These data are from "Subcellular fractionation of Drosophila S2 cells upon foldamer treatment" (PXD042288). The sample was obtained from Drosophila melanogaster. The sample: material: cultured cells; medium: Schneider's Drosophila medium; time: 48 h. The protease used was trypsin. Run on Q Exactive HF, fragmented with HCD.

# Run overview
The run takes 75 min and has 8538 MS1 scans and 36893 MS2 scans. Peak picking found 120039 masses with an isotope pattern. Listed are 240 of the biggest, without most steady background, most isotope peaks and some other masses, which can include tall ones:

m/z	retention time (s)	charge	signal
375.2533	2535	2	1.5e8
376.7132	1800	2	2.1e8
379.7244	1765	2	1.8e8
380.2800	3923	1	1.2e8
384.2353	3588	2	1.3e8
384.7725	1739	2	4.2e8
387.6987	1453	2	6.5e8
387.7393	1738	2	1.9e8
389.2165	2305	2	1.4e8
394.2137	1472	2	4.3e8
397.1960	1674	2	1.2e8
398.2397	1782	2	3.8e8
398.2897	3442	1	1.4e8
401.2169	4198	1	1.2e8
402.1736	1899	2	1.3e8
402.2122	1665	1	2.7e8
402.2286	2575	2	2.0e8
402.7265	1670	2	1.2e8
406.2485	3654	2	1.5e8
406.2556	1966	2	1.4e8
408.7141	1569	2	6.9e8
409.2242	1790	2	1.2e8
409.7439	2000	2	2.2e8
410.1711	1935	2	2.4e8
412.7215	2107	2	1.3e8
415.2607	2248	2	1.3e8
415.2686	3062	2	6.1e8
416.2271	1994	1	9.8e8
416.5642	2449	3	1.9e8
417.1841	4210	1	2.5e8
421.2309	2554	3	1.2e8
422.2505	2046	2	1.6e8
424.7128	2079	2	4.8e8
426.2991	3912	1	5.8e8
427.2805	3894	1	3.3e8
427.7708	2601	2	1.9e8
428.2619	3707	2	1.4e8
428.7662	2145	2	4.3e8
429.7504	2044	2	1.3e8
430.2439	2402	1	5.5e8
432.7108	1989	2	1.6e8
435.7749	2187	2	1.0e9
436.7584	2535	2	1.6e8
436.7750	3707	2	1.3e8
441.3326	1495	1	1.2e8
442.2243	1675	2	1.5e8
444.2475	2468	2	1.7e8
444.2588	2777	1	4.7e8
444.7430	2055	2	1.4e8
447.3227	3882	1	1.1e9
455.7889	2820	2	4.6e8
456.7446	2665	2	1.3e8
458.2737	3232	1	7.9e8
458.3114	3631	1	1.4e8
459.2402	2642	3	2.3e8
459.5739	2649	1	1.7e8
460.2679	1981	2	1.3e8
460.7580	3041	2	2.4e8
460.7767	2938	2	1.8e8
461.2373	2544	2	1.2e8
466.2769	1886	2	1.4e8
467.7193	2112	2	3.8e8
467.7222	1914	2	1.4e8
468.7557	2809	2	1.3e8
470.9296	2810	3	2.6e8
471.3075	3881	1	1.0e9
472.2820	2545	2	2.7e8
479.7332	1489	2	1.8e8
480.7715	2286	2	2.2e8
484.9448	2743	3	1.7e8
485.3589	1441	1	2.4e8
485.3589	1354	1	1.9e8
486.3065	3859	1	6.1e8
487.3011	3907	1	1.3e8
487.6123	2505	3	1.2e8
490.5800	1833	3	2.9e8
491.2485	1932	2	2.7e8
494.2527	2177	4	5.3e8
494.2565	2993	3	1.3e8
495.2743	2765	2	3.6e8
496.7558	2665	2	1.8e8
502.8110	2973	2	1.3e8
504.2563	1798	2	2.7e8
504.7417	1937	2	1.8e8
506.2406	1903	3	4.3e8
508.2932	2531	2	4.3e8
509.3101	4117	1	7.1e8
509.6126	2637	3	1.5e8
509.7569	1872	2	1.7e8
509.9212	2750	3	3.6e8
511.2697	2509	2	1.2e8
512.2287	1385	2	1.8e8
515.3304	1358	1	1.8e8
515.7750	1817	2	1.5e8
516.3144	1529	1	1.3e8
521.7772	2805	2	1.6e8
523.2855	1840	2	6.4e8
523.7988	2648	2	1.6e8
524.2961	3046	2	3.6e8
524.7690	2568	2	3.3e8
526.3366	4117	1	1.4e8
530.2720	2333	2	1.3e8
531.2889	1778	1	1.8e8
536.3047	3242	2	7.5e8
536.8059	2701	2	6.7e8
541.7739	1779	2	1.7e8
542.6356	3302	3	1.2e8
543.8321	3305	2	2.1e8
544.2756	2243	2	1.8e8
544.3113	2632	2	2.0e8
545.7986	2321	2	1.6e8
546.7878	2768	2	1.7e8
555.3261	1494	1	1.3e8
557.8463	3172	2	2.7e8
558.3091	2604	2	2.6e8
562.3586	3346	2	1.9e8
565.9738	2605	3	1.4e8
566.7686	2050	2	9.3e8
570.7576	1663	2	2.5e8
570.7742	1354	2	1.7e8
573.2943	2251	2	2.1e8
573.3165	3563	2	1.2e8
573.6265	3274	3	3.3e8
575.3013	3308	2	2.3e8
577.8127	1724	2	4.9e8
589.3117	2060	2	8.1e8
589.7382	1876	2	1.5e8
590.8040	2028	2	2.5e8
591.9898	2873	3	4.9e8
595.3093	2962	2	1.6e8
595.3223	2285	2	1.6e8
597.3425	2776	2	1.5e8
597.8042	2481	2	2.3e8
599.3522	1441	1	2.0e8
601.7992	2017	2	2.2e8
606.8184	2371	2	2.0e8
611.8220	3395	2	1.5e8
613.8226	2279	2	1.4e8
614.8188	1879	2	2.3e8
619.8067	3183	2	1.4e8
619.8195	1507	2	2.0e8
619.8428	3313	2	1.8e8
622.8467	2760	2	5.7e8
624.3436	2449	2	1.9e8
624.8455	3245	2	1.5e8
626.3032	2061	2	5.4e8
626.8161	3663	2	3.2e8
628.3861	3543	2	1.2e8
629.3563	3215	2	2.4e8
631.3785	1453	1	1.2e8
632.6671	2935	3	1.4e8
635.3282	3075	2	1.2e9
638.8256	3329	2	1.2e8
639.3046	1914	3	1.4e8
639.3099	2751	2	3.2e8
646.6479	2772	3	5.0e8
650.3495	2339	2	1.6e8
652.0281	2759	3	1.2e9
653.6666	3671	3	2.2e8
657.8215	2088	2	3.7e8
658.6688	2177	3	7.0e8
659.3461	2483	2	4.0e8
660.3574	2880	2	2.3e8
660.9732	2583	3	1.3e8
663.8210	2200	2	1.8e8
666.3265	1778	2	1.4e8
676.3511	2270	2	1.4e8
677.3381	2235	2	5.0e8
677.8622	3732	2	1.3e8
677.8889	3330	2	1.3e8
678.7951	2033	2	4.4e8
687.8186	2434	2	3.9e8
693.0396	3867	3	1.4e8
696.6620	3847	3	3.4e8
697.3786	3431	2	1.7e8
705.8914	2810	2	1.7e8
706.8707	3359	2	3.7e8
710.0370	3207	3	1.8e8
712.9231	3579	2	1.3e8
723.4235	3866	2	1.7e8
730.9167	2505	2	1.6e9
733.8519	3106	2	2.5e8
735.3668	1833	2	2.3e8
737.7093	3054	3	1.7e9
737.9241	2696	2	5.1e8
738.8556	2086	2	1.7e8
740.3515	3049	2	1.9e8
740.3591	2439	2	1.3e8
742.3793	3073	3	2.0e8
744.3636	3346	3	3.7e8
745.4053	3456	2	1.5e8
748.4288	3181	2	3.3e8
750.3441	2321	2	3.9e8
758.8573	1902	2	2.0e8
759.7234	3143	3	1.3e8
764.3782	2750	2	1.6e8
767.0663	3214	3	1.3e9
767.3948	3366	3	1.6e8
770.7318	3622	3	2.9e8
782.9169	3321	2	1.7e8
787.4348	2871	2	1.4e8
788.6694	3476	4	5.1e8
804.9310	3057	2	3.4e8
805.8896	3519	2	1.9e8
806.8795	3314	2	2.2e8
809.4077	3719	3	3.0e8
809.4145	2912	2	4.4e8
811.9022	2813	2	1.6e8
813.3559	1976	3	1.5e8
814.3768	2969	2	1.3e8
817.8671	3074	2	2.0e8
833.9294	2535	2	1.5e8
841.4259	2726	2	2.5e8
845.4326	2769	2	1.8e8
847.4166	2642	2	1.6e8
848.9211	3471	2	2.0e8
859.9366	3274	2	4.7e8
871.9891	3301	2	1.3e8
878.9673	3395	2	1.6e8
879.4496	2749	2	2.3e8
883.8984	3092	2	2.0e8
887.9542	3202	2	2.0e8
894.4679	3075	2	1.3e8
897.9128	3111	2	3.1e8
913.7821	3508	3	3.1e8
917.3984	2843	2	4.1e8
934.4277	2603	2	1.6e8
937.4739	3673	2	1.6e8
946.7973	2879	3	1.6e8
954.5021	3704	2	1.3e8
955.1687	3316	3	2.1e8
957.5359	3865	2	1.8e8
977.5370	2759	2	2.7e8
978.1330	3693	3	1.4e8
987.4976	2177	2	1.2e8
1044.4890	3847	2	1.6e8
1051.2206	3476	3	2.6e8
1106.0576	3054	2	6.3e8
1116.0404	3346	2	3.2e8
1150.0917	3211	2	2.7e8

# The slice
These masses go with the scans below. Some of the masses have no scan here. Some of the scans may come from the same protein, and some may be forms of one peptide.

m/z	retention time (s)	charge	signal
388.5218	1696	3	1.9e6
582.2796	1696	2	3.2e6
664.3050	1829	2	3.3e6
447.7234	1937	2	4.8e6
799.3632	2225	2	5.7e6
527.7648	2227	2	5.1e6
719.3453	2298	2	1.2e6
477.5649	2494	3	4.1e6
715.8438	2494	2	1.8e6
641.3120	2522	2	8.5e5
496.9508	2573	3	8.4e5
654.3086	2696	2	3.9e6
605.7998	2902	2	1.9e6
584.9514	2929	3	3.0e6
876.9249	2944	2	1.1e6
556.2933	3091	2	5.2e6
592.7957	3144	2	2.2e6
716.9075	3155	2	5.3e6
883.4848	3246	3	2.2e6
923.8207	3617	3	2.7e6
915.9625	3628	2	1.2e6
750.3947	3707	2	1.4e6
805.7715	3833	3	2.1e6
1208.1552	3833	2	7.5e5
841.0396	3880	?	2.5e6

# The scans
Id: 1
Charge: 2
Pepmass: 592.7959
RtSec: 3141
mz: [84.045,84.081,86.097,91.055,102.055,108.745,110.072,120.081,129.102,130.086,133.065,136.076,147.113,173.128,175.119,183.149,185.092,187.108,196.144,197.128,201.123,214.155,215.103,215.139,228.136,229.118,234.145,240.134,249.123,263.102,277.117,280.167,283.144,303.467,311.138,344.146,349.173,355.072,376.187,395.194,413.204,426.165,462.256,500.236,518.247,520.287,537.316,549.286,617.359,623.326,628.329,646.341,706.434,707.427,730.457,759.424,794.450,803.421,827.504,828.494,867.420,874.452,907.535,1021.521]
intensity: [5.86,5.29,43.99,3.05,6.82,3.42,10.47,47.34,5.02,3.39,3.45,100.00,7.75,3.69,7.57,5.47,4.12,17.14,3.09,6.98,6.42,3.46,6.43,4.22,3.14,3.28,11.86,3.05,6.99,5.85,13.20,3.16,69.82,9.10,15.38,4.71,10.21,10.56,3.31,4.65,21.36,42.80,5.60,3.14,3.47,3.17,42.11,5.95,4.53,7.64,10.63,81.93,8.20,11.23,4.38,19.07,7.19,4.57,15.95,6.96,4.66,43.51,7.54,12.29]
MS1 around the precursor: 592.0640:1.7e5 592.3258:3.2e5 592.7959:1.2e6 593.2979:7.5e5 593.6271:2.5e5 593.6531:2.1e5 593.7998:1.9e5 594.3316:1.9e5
Hits:
1. YFDLPSIDSK (99%)
Fragment assignments:
147.113: y1
234.145: y2
349.173: y3
462.256: y4
549.286: y5
646.341: y6
759.424: y7
874.452: y8
1021.521: y9
311.138: b2
426.165: b3
129.102: y1-H2O
130.086: y1-NH3
628.329: y6-H2O
283.144: a2
173.128: int. SI-CO
185.092: int. PS
201.123: int. SI
229.118: int. DL
263.102: int. FD
376.187: int. FDL
413.204: int. DLPS
500.236: int. PSIDS
84.081: imm. K-NH3
86.097: imm. L/I
120.081: imm. F
136.076: imm. Y

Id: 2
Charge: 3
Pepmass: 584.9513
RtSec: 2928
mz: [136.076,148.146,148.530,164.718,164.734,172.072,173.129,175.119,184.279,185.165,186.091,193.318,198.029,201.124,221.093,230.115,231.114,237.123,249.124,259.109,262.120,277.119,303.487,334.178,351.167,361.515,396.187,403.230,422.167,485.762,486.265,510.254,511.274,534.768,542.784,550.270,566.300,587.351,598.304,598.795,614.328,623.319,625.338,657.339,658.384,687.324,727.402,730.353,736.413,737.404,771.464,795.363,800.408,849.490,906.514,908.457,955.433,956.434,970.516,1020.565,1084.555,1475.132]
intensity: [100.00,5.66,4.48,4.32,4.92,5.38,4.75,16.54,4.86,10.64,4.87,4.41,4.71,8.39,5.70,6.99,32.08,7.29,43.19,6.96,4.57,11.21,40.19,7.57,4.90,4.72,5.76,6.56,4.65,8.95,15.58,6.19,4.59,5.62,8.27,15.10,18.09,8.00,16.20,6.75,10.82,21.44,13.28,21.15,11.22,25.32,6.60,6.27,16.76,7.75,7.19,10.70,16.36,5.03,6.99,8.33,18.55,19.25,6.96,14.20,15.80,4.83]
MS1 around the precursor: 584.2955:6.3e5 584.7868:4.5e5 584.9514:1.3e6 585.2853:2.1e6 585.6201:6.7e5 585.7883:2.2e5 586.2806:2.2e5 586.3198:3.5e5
Hits:
1. EFYTQNGLLHM[+15.9949]LDR (99%)
Fragment assignments:
175.119: y1
403.230: y3
550.270: y4
687.324: y5
800.408: y6
970.516: y8
485.762: y8(2+)
1084.555: y9
542.784: y9(2+)
657.339: y11(2+)
277.119: b2
486.265: y4-CH4SO
736.413: y6-CH4SO
849.490: y7-CH4SO
906.514: y8-CH4SO
1020.565: y9-CH4SO
598.304: y10-NH3(2+)
625.338: y11-CH4SO(2+)
730.353: y12-NH3(2+)
259.109: b2-H2O
422.167: b3-H2O
249.124: a2
172.072: int. NG
230.115: int. TQ
511.274: int. LLHM[+15.9949]
136.076: imm. Y

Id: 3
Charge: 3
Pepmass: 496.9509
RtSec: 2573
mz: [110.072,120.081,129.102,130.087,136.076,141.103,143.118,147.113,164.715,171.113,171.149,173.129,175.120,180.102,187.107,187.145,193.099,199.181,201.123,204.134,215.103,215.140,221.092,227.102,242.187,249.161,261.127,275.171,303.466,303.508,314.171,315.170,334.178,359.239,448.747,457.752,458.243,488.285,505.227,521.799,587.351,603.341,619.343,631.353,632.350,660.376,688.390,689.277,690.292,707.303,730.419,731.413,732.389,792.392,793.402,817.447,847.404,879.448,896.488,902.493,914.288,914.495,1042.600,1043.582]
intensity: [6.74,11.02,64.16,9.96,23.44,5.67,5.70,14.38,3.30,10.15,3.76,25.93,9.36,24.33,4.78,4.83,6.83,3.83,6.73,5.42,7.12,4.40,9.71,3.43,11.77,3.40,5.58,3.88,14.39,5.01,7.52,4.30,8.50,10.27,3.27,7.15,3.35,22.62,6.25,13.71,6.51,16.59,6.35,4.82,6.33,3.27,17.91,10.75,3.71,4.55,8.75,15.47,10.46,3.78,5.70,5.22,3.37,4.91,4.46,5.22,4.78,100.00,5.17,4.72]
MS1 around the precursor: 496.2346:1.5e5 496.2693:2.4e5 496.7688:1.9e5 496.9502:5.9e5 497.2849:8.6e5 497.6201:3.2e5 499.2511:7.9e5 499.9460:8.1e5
Hits:
1. LGYLKPETVEIAR (99%)
Fragment assignments:
175.120: y1
359.239: y3
488.285: y4
587.351: y5
688.390: y6
817.447: y7
914.495: y8
457.752: y8(2+)
1042.600: y9
521.799: y9(2+)
171.113: b2
334.178: b3
902.493: b8
896.488: y8-H2O
448.747: y8-H2O(2+)
143.118: a2
314.171: int. EIA
136.076: imm. Y

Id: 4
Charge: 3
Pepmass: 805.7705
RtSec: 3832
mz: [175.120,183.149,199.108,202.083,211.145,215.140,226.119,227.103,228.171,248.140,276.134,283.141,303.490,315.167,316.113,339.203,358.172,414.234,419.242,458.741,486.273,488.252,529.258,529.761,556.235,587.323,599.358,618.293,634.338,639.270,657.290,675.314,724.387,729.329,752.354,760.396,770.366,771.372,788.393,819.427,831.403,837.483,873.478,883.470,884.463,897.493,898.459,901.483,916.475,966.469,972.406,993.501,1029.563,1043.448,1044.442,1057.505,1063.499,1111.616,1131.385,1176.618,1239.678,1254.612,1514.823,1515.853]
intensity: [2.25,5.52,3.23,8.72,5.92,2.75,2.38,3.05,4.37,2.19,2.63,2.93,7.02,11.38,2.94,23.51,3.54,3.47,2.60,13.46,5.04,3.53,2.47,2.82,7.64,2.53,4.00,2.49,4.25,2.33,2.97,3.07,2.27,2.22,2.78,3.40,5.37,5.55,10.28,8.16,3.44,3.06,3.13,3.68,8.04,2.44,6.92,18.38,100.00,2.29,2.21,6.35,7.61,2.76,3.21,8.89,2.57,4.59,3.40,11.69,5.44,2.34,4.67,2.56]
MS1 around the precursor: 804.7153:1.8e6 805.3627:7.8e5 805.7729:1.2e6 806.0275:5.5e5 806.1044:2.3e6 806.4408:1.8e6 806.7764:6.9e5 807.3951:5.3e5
Hits:
1. SNLVGM[+15.9949]GIIPLQFLPGQSADTLK (99%)
Fragment assignments:
634.338: y6
819.427: y8
916.475: y9
458.741: y9(2+)
1029.563: y10
1176.618: y11
1514.823: y14
202.083: b2
315.167: b3
414.234: b4
618.293: b6
675.314: b7
788.393: b8
901.483: b9
1111.616: b11
1239.678: b12
898.459: y9-H2O
771.372: b8-NH3
837.483: b9-CH4SO
883.470: b9-H2O
884.463: b9-NH3
183.149: int. IP-CO
211.145: int. IP
215.140: int. TL
248.140: int. QF-CO
276.134: int. QF
283.141: int. PGQ
339.203: int. PLQ
486.273: int. PLQF
556.235: int. PGQSAD
599.358: int. PLQFL

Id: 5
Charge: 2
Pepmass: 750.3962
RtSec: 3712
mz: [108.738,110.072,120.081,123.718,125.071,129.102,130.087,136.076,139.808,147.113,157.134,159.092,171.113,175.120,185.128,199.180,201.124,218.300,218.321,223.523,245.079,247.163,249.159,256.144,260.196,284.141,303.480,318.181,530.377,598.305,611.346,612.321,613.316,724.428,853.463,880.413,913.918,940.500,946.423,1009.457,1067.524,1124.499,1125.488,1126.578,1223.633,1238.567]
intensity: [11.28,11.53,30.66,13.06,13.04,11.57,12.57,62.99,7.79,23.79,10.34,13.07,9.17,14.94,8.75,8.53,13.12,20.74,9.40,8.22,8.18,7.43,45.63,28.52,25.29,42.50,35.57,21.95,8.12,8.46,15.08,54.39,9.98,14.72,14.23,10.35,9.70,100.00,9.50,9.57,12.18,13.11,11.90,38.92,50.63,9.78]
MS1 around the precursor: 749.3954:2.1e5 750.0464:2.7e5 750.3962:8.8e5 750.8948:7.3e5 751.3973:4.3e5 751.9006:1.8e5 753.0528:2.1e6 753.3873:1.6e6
Hits:
1. LYPWSEISTYIK (99%)
Fragment assignments:
147.113: y1
260.196: y2
611.346: y5
724.428: y6
853.463: y7
940.500: y8
1126.578: y9
1223.633: y10
612.321: y10(2+)
129.102: y1-H2O
130.087: y1-NH3
249.159: a2
201.124: int. IS
256.144: int. PW-CO
284.141: int. PW
136.076: imm. Y
159.092: imm. W

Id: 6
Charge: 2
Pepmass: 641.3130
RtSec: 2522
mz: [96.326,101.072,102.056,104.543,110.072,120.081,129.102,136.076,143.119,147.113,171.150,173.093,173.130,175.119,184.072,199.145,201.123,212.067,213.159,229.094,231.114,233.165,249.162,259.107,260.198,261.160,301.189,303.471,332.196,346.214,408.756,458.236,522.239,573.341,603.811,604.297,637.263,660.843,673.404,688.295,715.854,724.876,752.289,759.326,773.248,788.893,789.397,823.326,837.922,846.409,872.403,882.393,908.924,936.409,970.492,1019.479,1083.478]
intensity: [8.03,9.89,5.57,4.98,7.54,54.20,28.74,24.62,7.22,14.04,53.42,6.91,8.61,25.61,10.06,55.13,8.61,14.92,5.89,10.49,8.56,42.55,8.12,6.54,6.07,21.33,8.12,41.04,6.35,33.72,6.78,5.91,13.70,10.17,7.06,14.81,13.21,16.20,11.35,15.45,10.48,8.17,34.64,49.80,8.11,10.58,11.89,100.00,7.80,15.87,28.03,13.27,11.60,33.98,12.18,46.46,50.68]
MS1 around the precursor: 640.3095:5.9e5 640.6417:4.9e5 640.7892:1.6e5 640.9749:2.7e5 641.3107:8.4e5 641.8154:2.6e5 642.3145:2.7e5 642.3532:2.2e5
Hits:
1. VVFLADDEM[+15.9949]AR (99%)
Fragment assignments:
175.119: y1
522.239: y4
637.263: y5
752.289: y6
823.326: y7
936.409: y8
1083.478: y9
199.145: b2
346.214: b3
458.236: y4-CH4SO
688.295: y6-CH4SO
759.326: y7-CH4SO
1019.479: y9-CH4SO
171.150: a2
233.165: int. FL-CO
261.160: int. FL
332.196: int. FLA
102.056: imm. E
120.081: imm. F

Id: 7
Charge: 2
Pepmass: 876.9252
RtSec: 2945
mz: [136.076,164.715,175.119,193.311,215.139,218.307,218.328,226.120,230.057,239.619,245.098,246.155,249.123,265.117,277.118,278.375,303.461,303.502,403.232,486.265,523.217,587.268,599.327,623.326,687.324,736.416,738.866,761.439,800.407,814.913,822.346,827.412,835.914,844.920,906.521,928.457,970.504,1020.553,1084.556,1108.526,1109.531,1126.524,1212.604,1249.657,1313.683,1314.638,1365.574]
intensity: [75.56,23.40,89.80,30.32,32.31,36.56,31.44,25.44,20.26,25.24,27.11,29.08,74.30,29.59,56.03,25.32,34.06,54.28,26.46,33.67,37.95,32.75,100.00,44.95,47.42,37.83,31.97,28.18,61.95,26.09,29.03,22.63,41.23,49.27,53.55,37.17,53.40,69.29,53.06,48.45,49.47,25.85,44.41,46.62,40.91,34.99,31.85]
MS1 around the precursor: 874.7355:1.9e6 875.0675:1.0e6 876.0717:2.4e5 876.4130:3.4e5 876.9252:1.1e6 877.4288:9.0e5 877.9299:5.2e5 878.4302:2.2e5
The same neutral mass as scan 2, in a different charge state and at about the same time. Recurring here: scan 2's b2, y1, y3, y5, y6, y8 and y9.
Hits:
1. EFYTQNGLLHM[+15.9949]LDR (99%)
Fragment assignments:
175.119: y1
403.232: y3
687.324: y5
800.407: y6
970.504: y8
1084.556: y9
1212.604: y10
738.866: y12(2+)
277.118: b2
486.265: y4-CH4SO
623.326: y5-CH4SO
906.521: y8-CH4SO
1020.553: y9-CH4SO
1249.657: y11-CH4SO
523.217: b4-H2O
822.346: b7-H2O
249.123: a2
844.920: precursor-CH4SO(2+)
136.076: imm. Y

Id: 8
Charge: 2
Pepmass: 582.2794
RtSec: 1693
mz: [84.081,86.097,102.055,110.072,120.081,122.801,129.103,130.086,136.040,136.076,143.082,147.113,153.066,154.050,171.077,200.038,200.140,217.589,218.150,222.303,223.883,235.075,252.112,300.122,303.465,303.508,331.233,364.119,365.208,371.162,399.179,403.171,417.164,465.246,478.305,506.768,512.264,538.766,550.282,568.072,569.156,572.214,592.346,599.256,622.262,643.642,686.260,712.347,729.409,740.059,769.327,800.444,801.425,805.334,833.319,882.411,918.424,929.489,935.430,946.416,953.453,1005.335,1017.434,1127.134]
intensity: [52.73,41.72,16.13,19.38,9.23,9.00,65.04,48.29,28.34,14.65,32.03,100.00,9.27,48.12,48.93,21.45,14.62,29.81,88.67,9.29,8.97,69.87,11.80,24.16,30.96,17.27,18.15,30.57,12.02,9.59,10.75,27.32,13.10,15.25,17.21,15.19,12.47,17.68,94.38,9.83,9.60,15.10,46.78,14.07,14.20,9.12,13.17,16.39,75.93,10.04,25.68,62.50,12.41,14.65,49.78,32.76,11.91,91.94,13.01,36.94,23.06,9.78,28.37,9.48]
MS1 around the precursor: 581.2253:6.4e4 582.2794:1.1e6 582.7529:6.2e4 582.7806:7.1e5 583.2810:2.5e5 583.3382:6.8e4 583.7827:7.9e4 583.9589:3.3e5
Hits:
1. SM[+15.9949]EAHNFLAK (99%)
Fragment assignments:
147.113: y1
218.150: y2
331.233: y3
478.305: y4
592.346: y5
729.409: y6
365.208: y6(2+)
800.444: y7
929.489: y8
465.246: y8(2+)
538.766: y9(2+)
235.075: b2
364.119: b3
572.214: b5
686.260: b6
833.319: b7
417.164: b7(2+)
946.416: b8
1017.434: b9
129.103: y1-H2O
130.086: y1-NH3
200.140: y2-H2O
506.768: y9-CH4SO(2+)
171.077: b2-CH4SO
300.122: b3-CH4SO
622.262: b6-CH4SO
769.327: b7-CH4SO
882.411: b8-CH4SO
953.453: b9-CH4SO
805.334: a7
550.282: precursor-CH4SO(2+)
252.112: int. HN
399.179: int. HNF
512.264: int. HNFL
84.081: imm. K-NH3
86.097: imm. L/I
102.055: imm. E
110.072: imm. H
120.081: imm. F

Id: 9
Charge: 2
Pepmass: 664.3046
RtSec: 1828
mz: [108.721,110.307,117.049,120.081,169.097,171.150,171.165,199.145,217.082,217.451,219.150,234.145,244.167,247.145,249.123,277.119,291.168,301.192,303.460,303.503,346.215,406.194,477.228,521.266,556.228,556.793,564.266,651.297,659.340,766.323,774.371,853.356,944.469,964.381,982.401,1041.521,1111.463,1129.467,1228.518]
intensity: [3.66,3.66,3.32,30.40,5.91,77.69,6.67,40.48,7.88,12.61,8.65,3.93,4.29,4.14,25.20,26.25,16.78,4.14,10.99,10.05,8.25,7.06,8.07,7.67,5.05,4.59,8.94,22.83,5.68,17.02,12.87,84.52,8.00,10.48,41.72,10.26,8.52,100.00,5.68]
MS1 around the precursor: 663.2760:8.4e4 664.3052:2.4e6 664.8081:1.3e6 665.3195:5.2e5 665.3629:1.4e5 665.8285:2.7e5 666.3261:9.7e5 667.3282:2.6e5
Hits:
1. VVFESDSSADGSK (99%)
Fragment assignments:
234.145: y2
291.168: y3
406.194: y4
477.228: y5
564.266: y6
651.297: y7
766.323: y8
853.356: y9
982.401: y10
1129.467: y11
199.145: b2
346.215: b3
964.381: y10-H2O
1111.463: y11-H2O
556.228: y11-H2O(2+)
171.150: a2
217.082: int. ES
219.150: int. VF-CO
247.145: int. VF
249.123: int. FE-CO
277.119: int. FE
120.081: imm. F

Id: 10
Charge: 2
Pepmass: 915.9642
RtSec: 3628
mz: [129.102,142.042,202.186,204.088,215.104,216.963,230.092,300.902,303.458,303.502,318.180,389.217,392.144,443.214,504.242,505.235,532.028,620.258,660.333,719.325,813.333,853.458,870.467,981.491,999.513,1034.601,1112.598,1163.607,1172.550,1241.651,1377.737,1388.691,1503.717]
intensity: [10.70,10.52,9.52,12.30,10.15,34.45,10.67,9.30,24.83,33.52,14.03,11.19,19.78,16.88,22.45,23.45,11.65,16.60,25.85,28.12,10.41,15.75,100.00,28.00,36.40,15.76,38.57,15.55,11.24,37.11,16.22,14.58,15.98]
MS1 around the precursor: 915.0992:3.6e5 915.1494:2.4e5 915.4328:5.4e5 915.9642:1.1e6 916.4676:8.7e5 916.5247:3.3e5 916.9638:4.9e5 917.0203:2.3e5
Hits:
1. VDIDFEIEPLGVDANGK (99%)
Fragment assignments:
318.180: y3
389.217: y4
504.242: y5
660.333: y7
870.467: y9
999.513: y10
1112.598: y11
1241.651: y12
1388.691: y13
1503.717: y14
215.104: b2
443.214: b4
719.325: b6
129.102: y1-H2O
981.491: y10-H2O
392.144: int. DFE

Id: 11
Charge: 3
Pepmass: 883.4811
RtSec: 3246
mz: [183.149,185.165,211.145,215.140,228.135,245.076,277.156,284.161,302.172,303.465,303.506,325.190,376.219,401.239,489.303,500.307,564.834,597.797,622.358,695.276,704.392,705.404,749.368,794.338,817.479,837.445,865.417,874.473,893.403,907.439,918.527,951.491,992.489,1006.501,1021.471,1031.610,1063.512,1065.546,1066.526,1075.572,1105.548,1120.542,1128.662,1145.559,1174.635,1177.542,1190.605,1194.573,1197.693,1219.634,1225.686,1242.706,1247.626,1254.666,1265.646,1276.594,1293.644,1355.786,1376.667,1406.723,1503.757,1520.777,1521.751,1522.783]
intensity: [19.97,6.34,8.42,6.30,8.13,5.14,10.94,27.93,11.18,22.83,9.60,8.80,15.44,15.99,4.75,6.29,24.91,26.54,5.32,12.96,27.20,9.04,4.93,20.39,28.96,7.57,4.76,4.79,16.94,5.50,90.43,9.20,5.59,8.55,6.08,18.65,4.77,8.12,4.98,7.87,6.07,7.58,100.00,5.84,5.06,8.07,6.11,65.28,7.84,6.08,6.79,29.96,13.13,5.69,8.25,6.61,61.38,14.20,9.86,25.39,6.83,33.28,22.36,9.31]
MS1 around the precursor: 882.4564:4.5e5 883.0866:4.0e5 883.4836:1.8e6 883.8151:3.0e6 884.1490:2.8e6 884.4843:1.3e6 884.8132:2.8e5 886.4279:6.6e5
Hits:
1. STLVVAEHNNEVLNPITLNTISAAK (99%)
Fragment assignments:
376.219: y4
489.303: y5
704.392: y7
817.479: y8
918.527: y9
1031.610: y10
1128.662: y11
564.834: y11(2+)
1242.706: y12
1355.786: y13
302.172: b3
401.239: b4
500.307: b5
837.445: b8
951.491: b9
1194.573: b11
597.797: b11(2+)
1293.644: b12
1406.723: b13
1520.777: b14
1225.686: y12-NH3
284.161: b3-H2O
1177.542: b11-NH3
1503.757: b14-NH3
1265.646: a12
183.149: int. PI-CO
211.145: int. PI
215.140: int. TL
228.135: int. LN
325.190: int. LNP

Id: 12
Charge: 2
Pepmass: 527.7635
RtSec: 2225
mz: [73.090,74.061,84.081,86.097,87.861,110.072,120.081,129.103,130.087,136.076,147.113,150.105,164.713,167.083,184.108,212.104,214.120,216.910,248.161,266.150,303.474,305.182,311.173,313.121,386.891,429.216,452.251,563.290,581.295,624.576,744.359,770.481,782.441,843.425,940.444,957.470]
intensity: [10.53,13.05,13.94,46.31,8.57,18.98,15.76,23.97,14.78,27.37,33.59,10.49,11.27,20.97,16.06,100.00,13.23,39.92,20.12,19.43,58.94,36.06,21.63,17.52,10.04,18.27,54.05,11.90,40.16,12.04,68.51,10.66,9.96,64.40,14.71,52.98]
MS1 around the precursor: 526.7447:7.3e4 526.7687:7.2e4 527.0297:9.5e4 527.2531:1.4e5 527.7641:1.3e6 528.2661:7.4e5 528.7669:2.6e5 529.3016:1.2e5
Hits:
1. PNVYEFGTK (99%)
Fragment assignments:
147.113: y1
248.161: y2
305.182: y3
452.251: y4
581.295: y5
744.359: y6
843.425: y7
957.470: y8
212.104: b2
311.173: b3
129.103: y1-H2O
130.087: y1-NH3
940.444: y8-NH3
184.108: a2
214.120: int. NV
74.061: imm. T
84.081: imm. K-NH3
120.081: imm. F
136.076: imm. Y

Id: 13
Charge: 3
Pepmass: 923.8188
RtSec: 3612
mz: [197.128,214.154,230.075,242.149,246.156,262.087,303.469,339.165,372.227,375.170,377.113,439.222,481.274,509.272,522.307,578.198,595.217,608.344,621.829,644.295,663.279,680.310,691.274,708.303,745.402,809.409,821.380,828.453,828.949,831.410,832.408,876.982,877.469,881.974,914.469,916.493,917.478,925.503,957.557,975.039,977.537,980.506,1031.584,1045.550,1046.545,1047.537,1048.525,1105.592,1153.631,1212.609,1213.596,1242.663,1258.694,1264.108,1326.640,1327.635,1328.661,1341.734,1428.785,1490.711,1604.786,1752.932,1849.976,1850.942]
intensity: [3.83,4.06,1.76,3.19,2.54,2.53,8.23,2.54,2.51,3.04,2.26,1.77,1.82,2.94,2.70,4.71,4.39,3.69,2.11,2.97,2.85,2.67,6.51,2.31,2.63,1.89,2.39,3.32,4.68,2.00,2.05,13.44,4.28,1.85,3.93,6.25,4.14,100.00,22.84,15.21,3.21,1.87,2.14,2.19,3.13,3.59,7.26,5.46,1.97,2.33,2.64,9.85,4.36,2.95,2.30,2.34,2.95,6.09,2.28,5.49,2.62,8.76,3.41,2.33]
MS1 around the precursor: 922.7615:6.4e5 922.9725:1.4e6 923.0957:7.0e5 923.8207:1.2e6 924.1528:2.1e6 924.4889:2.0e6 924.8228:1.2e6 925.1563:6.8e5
Hits:
1. AFDNM[+15.9949]LIVPPGSGIVHQVNLEYLAR (99%)
Fragment assignments:
246.156: y2
522.307: y4
977.537: y8
1105.592: y9
1242.663: y10
621.829: y10(2+)
1341.734: y11
828.453: y15(2+)
1752.932: y16
876.982: y16(2+)
1849.976: y17
925.503: y17(2+)
975.039: y18(2+)
1031.584: y19(2+)
595.217: b5
708.303: b6
821.380: b7
916.493: y17-H2O(2+)
578.198: b5-NH3
691.274: b6-NH3
680.310: a6
197.128: int. VP
262.087: int. NM[+15.9949]
339.165: int. PPGS
375.170: int. NM[+15.9949]L
377.113: int. DNM[+15.9949]
509.272: int. PPGSGI
828.949: y15(2+) 13C

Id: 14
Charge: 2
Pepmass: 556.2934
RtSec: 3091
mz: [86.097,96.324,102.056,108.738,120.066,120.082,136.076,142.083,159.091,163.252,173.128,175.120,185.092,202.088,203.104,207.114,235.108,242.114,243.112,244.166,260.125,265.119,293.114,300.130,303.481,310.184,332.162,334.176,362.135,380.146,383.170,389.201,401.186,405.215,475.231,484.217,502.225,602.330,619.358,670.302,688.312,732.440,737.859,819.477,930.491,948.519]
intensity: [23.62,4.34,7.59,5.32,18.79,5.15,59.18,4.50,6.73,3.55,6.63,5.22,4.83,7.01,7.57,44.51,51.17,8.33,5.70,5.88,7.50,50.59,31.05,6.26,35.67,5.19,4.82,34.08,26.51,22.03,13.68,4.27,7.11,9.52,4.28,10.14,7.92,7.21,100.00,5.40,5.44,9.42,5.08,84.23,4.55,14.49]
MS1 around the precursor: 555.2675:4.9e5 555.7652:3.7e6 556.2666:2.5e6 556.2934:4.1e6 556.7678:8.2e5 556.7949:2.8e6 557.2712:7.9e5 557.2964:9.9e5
Hits:
1. YESLPFSIR (99%)
Fragment assignments:
175.120: y1
619.358: y5
310.184: y5(2+)
732.440: y6
819.477: y7
948.519: y8
293.114: b2
380.146: b3
602.330: y5-NH3
362.135: b3-H2O
265.119: a2
207.114: int. FS-CO
235.108: int. FS
332.162: int. PFS
86.097: imm. L/I
102.056: imm. E
120.082: imm. F
136.076: imm. Y

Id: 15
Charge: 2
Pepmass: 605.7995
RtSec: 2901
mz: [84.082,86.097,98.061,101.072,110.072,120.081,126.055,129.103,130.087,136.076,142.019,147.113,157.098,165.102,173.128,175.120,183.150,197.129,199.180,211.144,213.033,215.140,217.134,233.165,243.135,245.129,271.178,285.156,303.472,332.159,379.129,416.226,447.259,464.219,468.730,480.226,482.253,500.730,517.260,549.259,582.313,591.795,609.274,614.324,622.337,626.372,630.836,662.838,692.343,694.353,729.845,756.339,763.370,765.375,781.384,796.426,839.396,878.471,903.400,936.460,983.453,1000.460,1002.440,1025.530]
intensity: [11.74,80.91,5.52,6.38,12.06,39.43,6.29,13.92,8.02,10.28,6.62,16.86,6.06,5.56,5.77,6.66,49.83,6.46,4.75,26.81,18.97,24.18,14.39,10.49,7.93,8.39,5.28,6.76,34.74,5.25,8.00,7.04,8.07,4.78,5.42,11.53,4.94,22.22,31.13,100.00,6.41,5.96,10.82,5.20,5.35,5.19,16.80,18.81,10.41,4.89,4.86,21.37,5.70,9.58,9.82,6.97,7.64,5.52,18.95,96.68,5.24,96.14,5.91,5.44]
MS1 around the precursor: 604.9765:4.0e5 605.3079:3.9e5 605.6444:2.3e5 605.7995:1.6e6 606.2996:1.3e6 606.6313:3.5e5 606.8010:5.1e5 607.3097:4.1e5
Hits:
1. LPPFFEGM[+15.9949]TR (99%)
Fragment assignments:
175.120: y1
480.226: y4
609.274: y5
756.339: y6
903.400: y7
1000.460: y8
500.730: y8(2+)
549.259: y9(2+)
211.144: b2
416.226: y4-CH4SO
692.343: y6-CH4SO
936.460: y8-CH4SO
517.260: y9-CH4SO(2+)
183.150: a2
217.134: int. PF-CO
245.129: int. PF
86.097: imm. L/I
120.081: imm. F

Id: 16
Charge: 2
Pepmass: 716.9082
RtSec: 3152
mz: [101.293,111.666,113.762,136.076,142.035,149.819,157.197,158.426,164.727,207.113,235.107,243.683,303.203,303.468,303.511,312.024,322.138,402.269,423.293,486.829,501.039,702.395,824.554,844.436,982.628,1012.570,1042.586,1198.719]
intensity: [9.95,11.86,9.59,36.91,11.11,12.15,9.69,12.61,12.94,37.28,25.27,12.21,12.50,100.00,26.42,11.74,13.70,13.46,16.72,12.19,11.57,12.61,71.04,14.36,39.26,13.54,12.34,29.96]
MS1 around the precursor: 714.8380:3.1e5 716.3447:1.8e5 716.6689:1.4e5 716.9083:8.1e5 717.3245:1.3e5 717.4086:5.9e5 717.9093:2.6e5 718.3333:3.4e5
Hits:
1. YASEGTPLVLVVGK (90%)
Fragment assignments:
303.203: y3
402.269: y4
824.554: y8
982.628: y10
1198.719: y12
235.107: b2
322.138: b3
207.113: a2
423.293: int. PLVL
136.076: imm. Y

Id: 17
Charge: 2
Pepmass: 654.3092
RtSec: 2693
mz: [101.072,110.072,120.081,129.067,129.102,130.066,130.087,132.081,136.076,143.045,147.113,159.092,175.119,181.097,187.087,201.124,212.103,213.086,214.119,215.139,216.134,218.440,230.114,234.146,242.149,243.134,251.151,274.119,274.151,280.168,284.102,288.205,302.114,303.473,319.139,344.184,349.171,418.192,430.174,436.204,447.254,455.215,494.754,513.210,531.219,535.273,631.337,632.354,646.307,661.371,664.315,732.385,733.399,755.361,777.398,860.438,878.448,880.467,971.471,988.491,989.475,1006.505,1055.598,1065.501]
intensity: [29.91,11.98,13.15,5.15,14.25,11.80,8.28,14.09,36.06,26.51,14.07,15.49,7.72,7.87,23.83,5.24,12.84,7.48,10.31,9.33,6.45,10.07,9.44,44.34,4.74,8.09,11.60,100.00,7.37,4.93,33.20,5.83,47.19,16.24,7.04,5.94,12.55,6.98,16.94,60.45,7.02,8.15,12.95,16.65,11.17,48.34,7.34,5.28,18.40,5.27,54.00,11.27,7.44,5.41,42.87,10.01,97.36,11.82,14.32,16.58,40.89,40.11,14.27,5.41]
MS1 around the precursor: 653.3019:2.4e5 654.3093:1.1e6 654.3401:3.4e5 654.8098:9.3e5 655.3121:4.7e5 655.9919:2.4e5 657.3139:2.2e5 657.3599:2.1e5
Hits:
1. DWQTLEVSDSK (99%)
Fragment assignments:
147.113: y1
234.146: y2
349.171: y3
436.204: y4
535.273: y5
664.315: y6
777.398: y7
878.448: y8
1006.505: y9
302.114: b2
430.174: b3
531.219: b4
129.102: y1-H2O
130.087: y1-NH3
216.134: y2-H2O
418.192: y4-H2O
646.307: y6-H2O
860.438: y8-H2O
988.491: y9-H2O
989.475: y9-NH3
494.754: y9-H2O(2+)
284.102: b2-H2O
513.210: b4-H2O
274.119: a2
212.103: int. QT-H2O
215.139: int. TL
230.114: int. QT
243.134: int. LE
344.184: int. TLE
101.072: imm. Q
159.092: imm. W

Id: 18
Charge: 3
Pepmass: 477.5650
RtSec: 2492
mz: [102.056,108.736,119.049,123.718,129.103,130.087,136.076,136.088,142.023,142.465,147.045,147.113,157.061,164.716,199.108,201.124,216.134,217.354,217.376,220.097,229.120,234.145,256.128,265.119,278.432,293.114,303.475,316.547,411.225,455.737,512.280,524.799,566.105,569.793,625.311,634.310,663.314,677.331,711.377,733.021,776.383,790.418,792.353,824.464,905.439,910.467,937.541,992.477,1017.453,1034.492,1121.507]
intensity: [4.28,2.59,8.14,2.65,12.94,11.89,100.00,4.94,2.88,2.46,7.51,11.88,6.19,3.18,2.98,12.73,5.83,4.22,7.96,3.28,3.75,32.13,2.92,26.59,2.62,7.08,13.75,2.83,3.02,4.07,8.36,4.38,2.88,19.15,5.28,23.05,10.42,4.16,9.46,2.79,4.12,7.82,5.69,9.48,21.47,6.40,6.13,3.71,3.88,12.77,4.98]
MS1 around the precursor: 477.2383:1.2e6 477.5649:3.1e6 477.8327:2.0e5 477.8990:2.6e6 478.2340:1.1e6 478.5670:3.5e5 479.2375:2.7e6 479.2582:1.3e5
Hits:
1. YEDIYRDLESK (99%)
Fragment assignments:
147.113: y1
234.145: y2
910.467: y7
455.737: y7(2+)
512.280: y8(2+)
569.793: y9(2+)
634.310: y10(2+)
293.114: b2
129.103: y1-H2O
130.087: y1-NH3
216.134: y2-H2O
625.311: y10-H2O(2+)
265.119: a2
201.124: int. DI-CO
229.120: int. DI
102.056: imm. E
136.076: imm. Y

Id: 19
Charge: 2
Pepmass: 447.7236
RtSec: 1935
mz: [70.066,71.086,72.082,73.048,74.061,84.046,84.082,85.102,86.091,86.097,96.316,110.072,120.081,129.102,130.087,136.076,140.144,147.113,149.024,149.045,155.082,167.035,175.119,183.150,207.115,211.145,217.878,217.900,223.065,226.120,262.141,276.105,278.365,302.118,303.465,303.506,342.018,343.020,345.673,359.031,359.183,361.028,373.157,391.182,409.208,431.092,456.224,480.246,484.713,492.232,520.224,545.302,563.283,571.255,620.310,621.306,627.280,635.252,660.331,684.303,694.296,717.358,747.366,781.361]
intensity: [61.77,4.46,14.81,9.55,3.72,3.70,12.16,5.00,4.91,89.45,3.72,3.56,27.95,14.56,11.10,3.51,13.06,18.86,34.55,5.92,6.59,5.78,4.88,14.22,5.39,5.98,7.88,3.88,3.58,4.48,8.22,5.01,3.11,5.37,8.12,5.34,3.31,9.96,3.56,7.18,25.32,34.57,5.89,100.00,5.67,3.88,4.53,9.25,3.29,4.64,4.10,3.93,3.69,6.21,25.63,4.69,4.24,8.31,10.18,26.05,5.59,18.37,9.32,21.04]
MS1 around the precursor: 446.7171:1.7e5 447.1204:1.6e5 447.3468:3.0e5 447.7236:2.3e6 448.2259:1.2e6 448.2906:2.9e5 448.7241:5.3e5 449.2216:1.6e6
Hits:
1. LPGM[+15.9949]AFDK (99%)
Fragment assignments:
147.113: y1
262.141: y2
409.208: y3
480.246: y4
627.280: y5
684.303: y6
781.361: y7
391.182: y7(2+)
211.145: b2
129.102: y1-H2O
130.087: y1-NH3
563.283: y5-CH4SO
620.310: y6-CH4SO
717.358: y7-CH4SO
359.183: y7-CH4SO(2+)
183.150: a2
155.082: int. PG
302.118: int. PGM[+15.9949]
373.157: int. PGM[+15.9949]A
520.224: int. PGM[+15.9949]AF
635.252: int. PGM[+15.9949]AFD
70.066: imm. P
84.082: imm. K-NH3
86.097: imm. L/I
120.081: imm. F

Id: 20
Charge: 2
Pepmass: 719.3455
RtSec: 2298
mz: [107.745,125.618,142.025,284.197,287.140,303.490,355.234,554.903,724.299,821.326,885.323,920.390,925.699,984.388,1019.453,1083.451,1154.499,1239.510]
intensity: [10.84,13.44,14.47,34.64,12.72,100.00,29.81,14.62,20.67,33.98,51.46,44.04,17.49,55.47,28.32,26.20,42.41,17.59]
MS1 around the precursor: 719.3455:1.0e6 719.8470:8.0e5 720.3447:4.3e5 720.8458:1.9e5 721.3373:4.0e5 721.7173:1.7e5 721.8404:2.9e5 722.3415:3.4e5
Hits:
1. LAVAVVC[+58.0055]SSNM[+15.9949]NR (90%)
Fragment assignments:
724.299: y6
885.323: y7
984.388: y8
1083.451: y9
1154.499: y10
284.197: b3
355.234: b4
821.326: y7-CH4SO
920.390: y8-CH4SO
1019.453: y9-CH4SO

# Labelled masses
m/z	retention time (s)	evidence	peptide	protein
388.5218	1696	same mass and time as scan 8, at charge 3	SM[+15.9949]EAHNFLAK	Ssu72
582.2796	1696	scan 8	SM[+15.9949]EAHNFLAK	Ssu72
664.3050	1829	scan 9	VVFESDSSADGSK	Irp-1A
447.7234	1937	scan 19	LPGM[+15.9949]AFDK	Ssu72
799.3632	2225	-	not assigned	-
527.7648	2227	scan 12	PNVYEFGTK	Ssu72
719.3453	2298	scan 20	LAVAVVC[+58.0055]SSNM[+15.9949]NR	Ssu72
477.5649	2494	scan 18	YEDIYRDLESK	Ssu72
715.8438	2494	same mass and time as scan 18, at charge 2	YEDIYRDLESK	Ssu72
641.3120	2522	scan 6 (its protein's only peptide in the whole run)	VVFLADDEM[+15.9949]AR	sturkopf (rests on one peptide)
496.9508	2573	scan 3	LGYLKPETVEIAR	MIP26555p1 (Q9VM12)
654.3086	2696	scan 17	DWQTLEVSDSK	Irp-1A
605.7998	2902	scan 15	LPPFFEGM[+15.9949]TR	Irp-1A
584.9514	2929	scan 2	EFYTQNGLLHM[+15.9949]LDR	Ssu72
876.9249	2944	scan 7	EFYTQNGLLHM[+15.9949]LDR	Ssu72
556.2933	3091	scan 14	YESLPFSIR	Irp-1A
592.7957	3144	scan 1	YFDLPSIDSK	Irp-1A
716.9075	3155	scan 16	YASEGTPLVLVVGK	Irp-1A
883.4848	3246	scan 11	STLVVAEHNNEVLNPITLNTISAAK	wal
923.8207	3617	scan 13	AFDNM[+15.9949]LIVPPGSGIVHQVNLEYLAR	Irp-1A
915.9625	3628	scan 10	VDIDFEIEPLGVDANGK	Irp-1A
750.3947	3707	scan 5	LYPWSEISTYIK	Irp-1A
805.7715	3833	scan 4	SNLVGM[+15.9949]GIIPLQFLPGQSADTLK	Irp-1A
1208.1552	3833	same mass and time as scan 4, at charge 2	SNLVGM[+15.9949]GIIPLQFLPGQSADTLK	Irp-1A
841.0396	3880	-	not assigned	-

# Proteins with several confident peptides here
- Scans 1, 4, 5, 9, 10, 13, 14, 15, 16 and 17: 10 peptides of Cytoplasmic aconitate hydratase (Irp-1A, Q9NFX3). These scans cover residues 25-43, 169-206, 579-595, 635-667, 772-785 and 819-841 of its 902 residues.
- Scans 2, 7, 8, 12, 18, 19 and 20: 6 peptides of RNA polymerase II subunit A C-terminal domain phosphatase SSU72 (Ssu72, Q9VWE4). These scans cover residues 7-29, 45-72 and 75-88 of its 195 residues.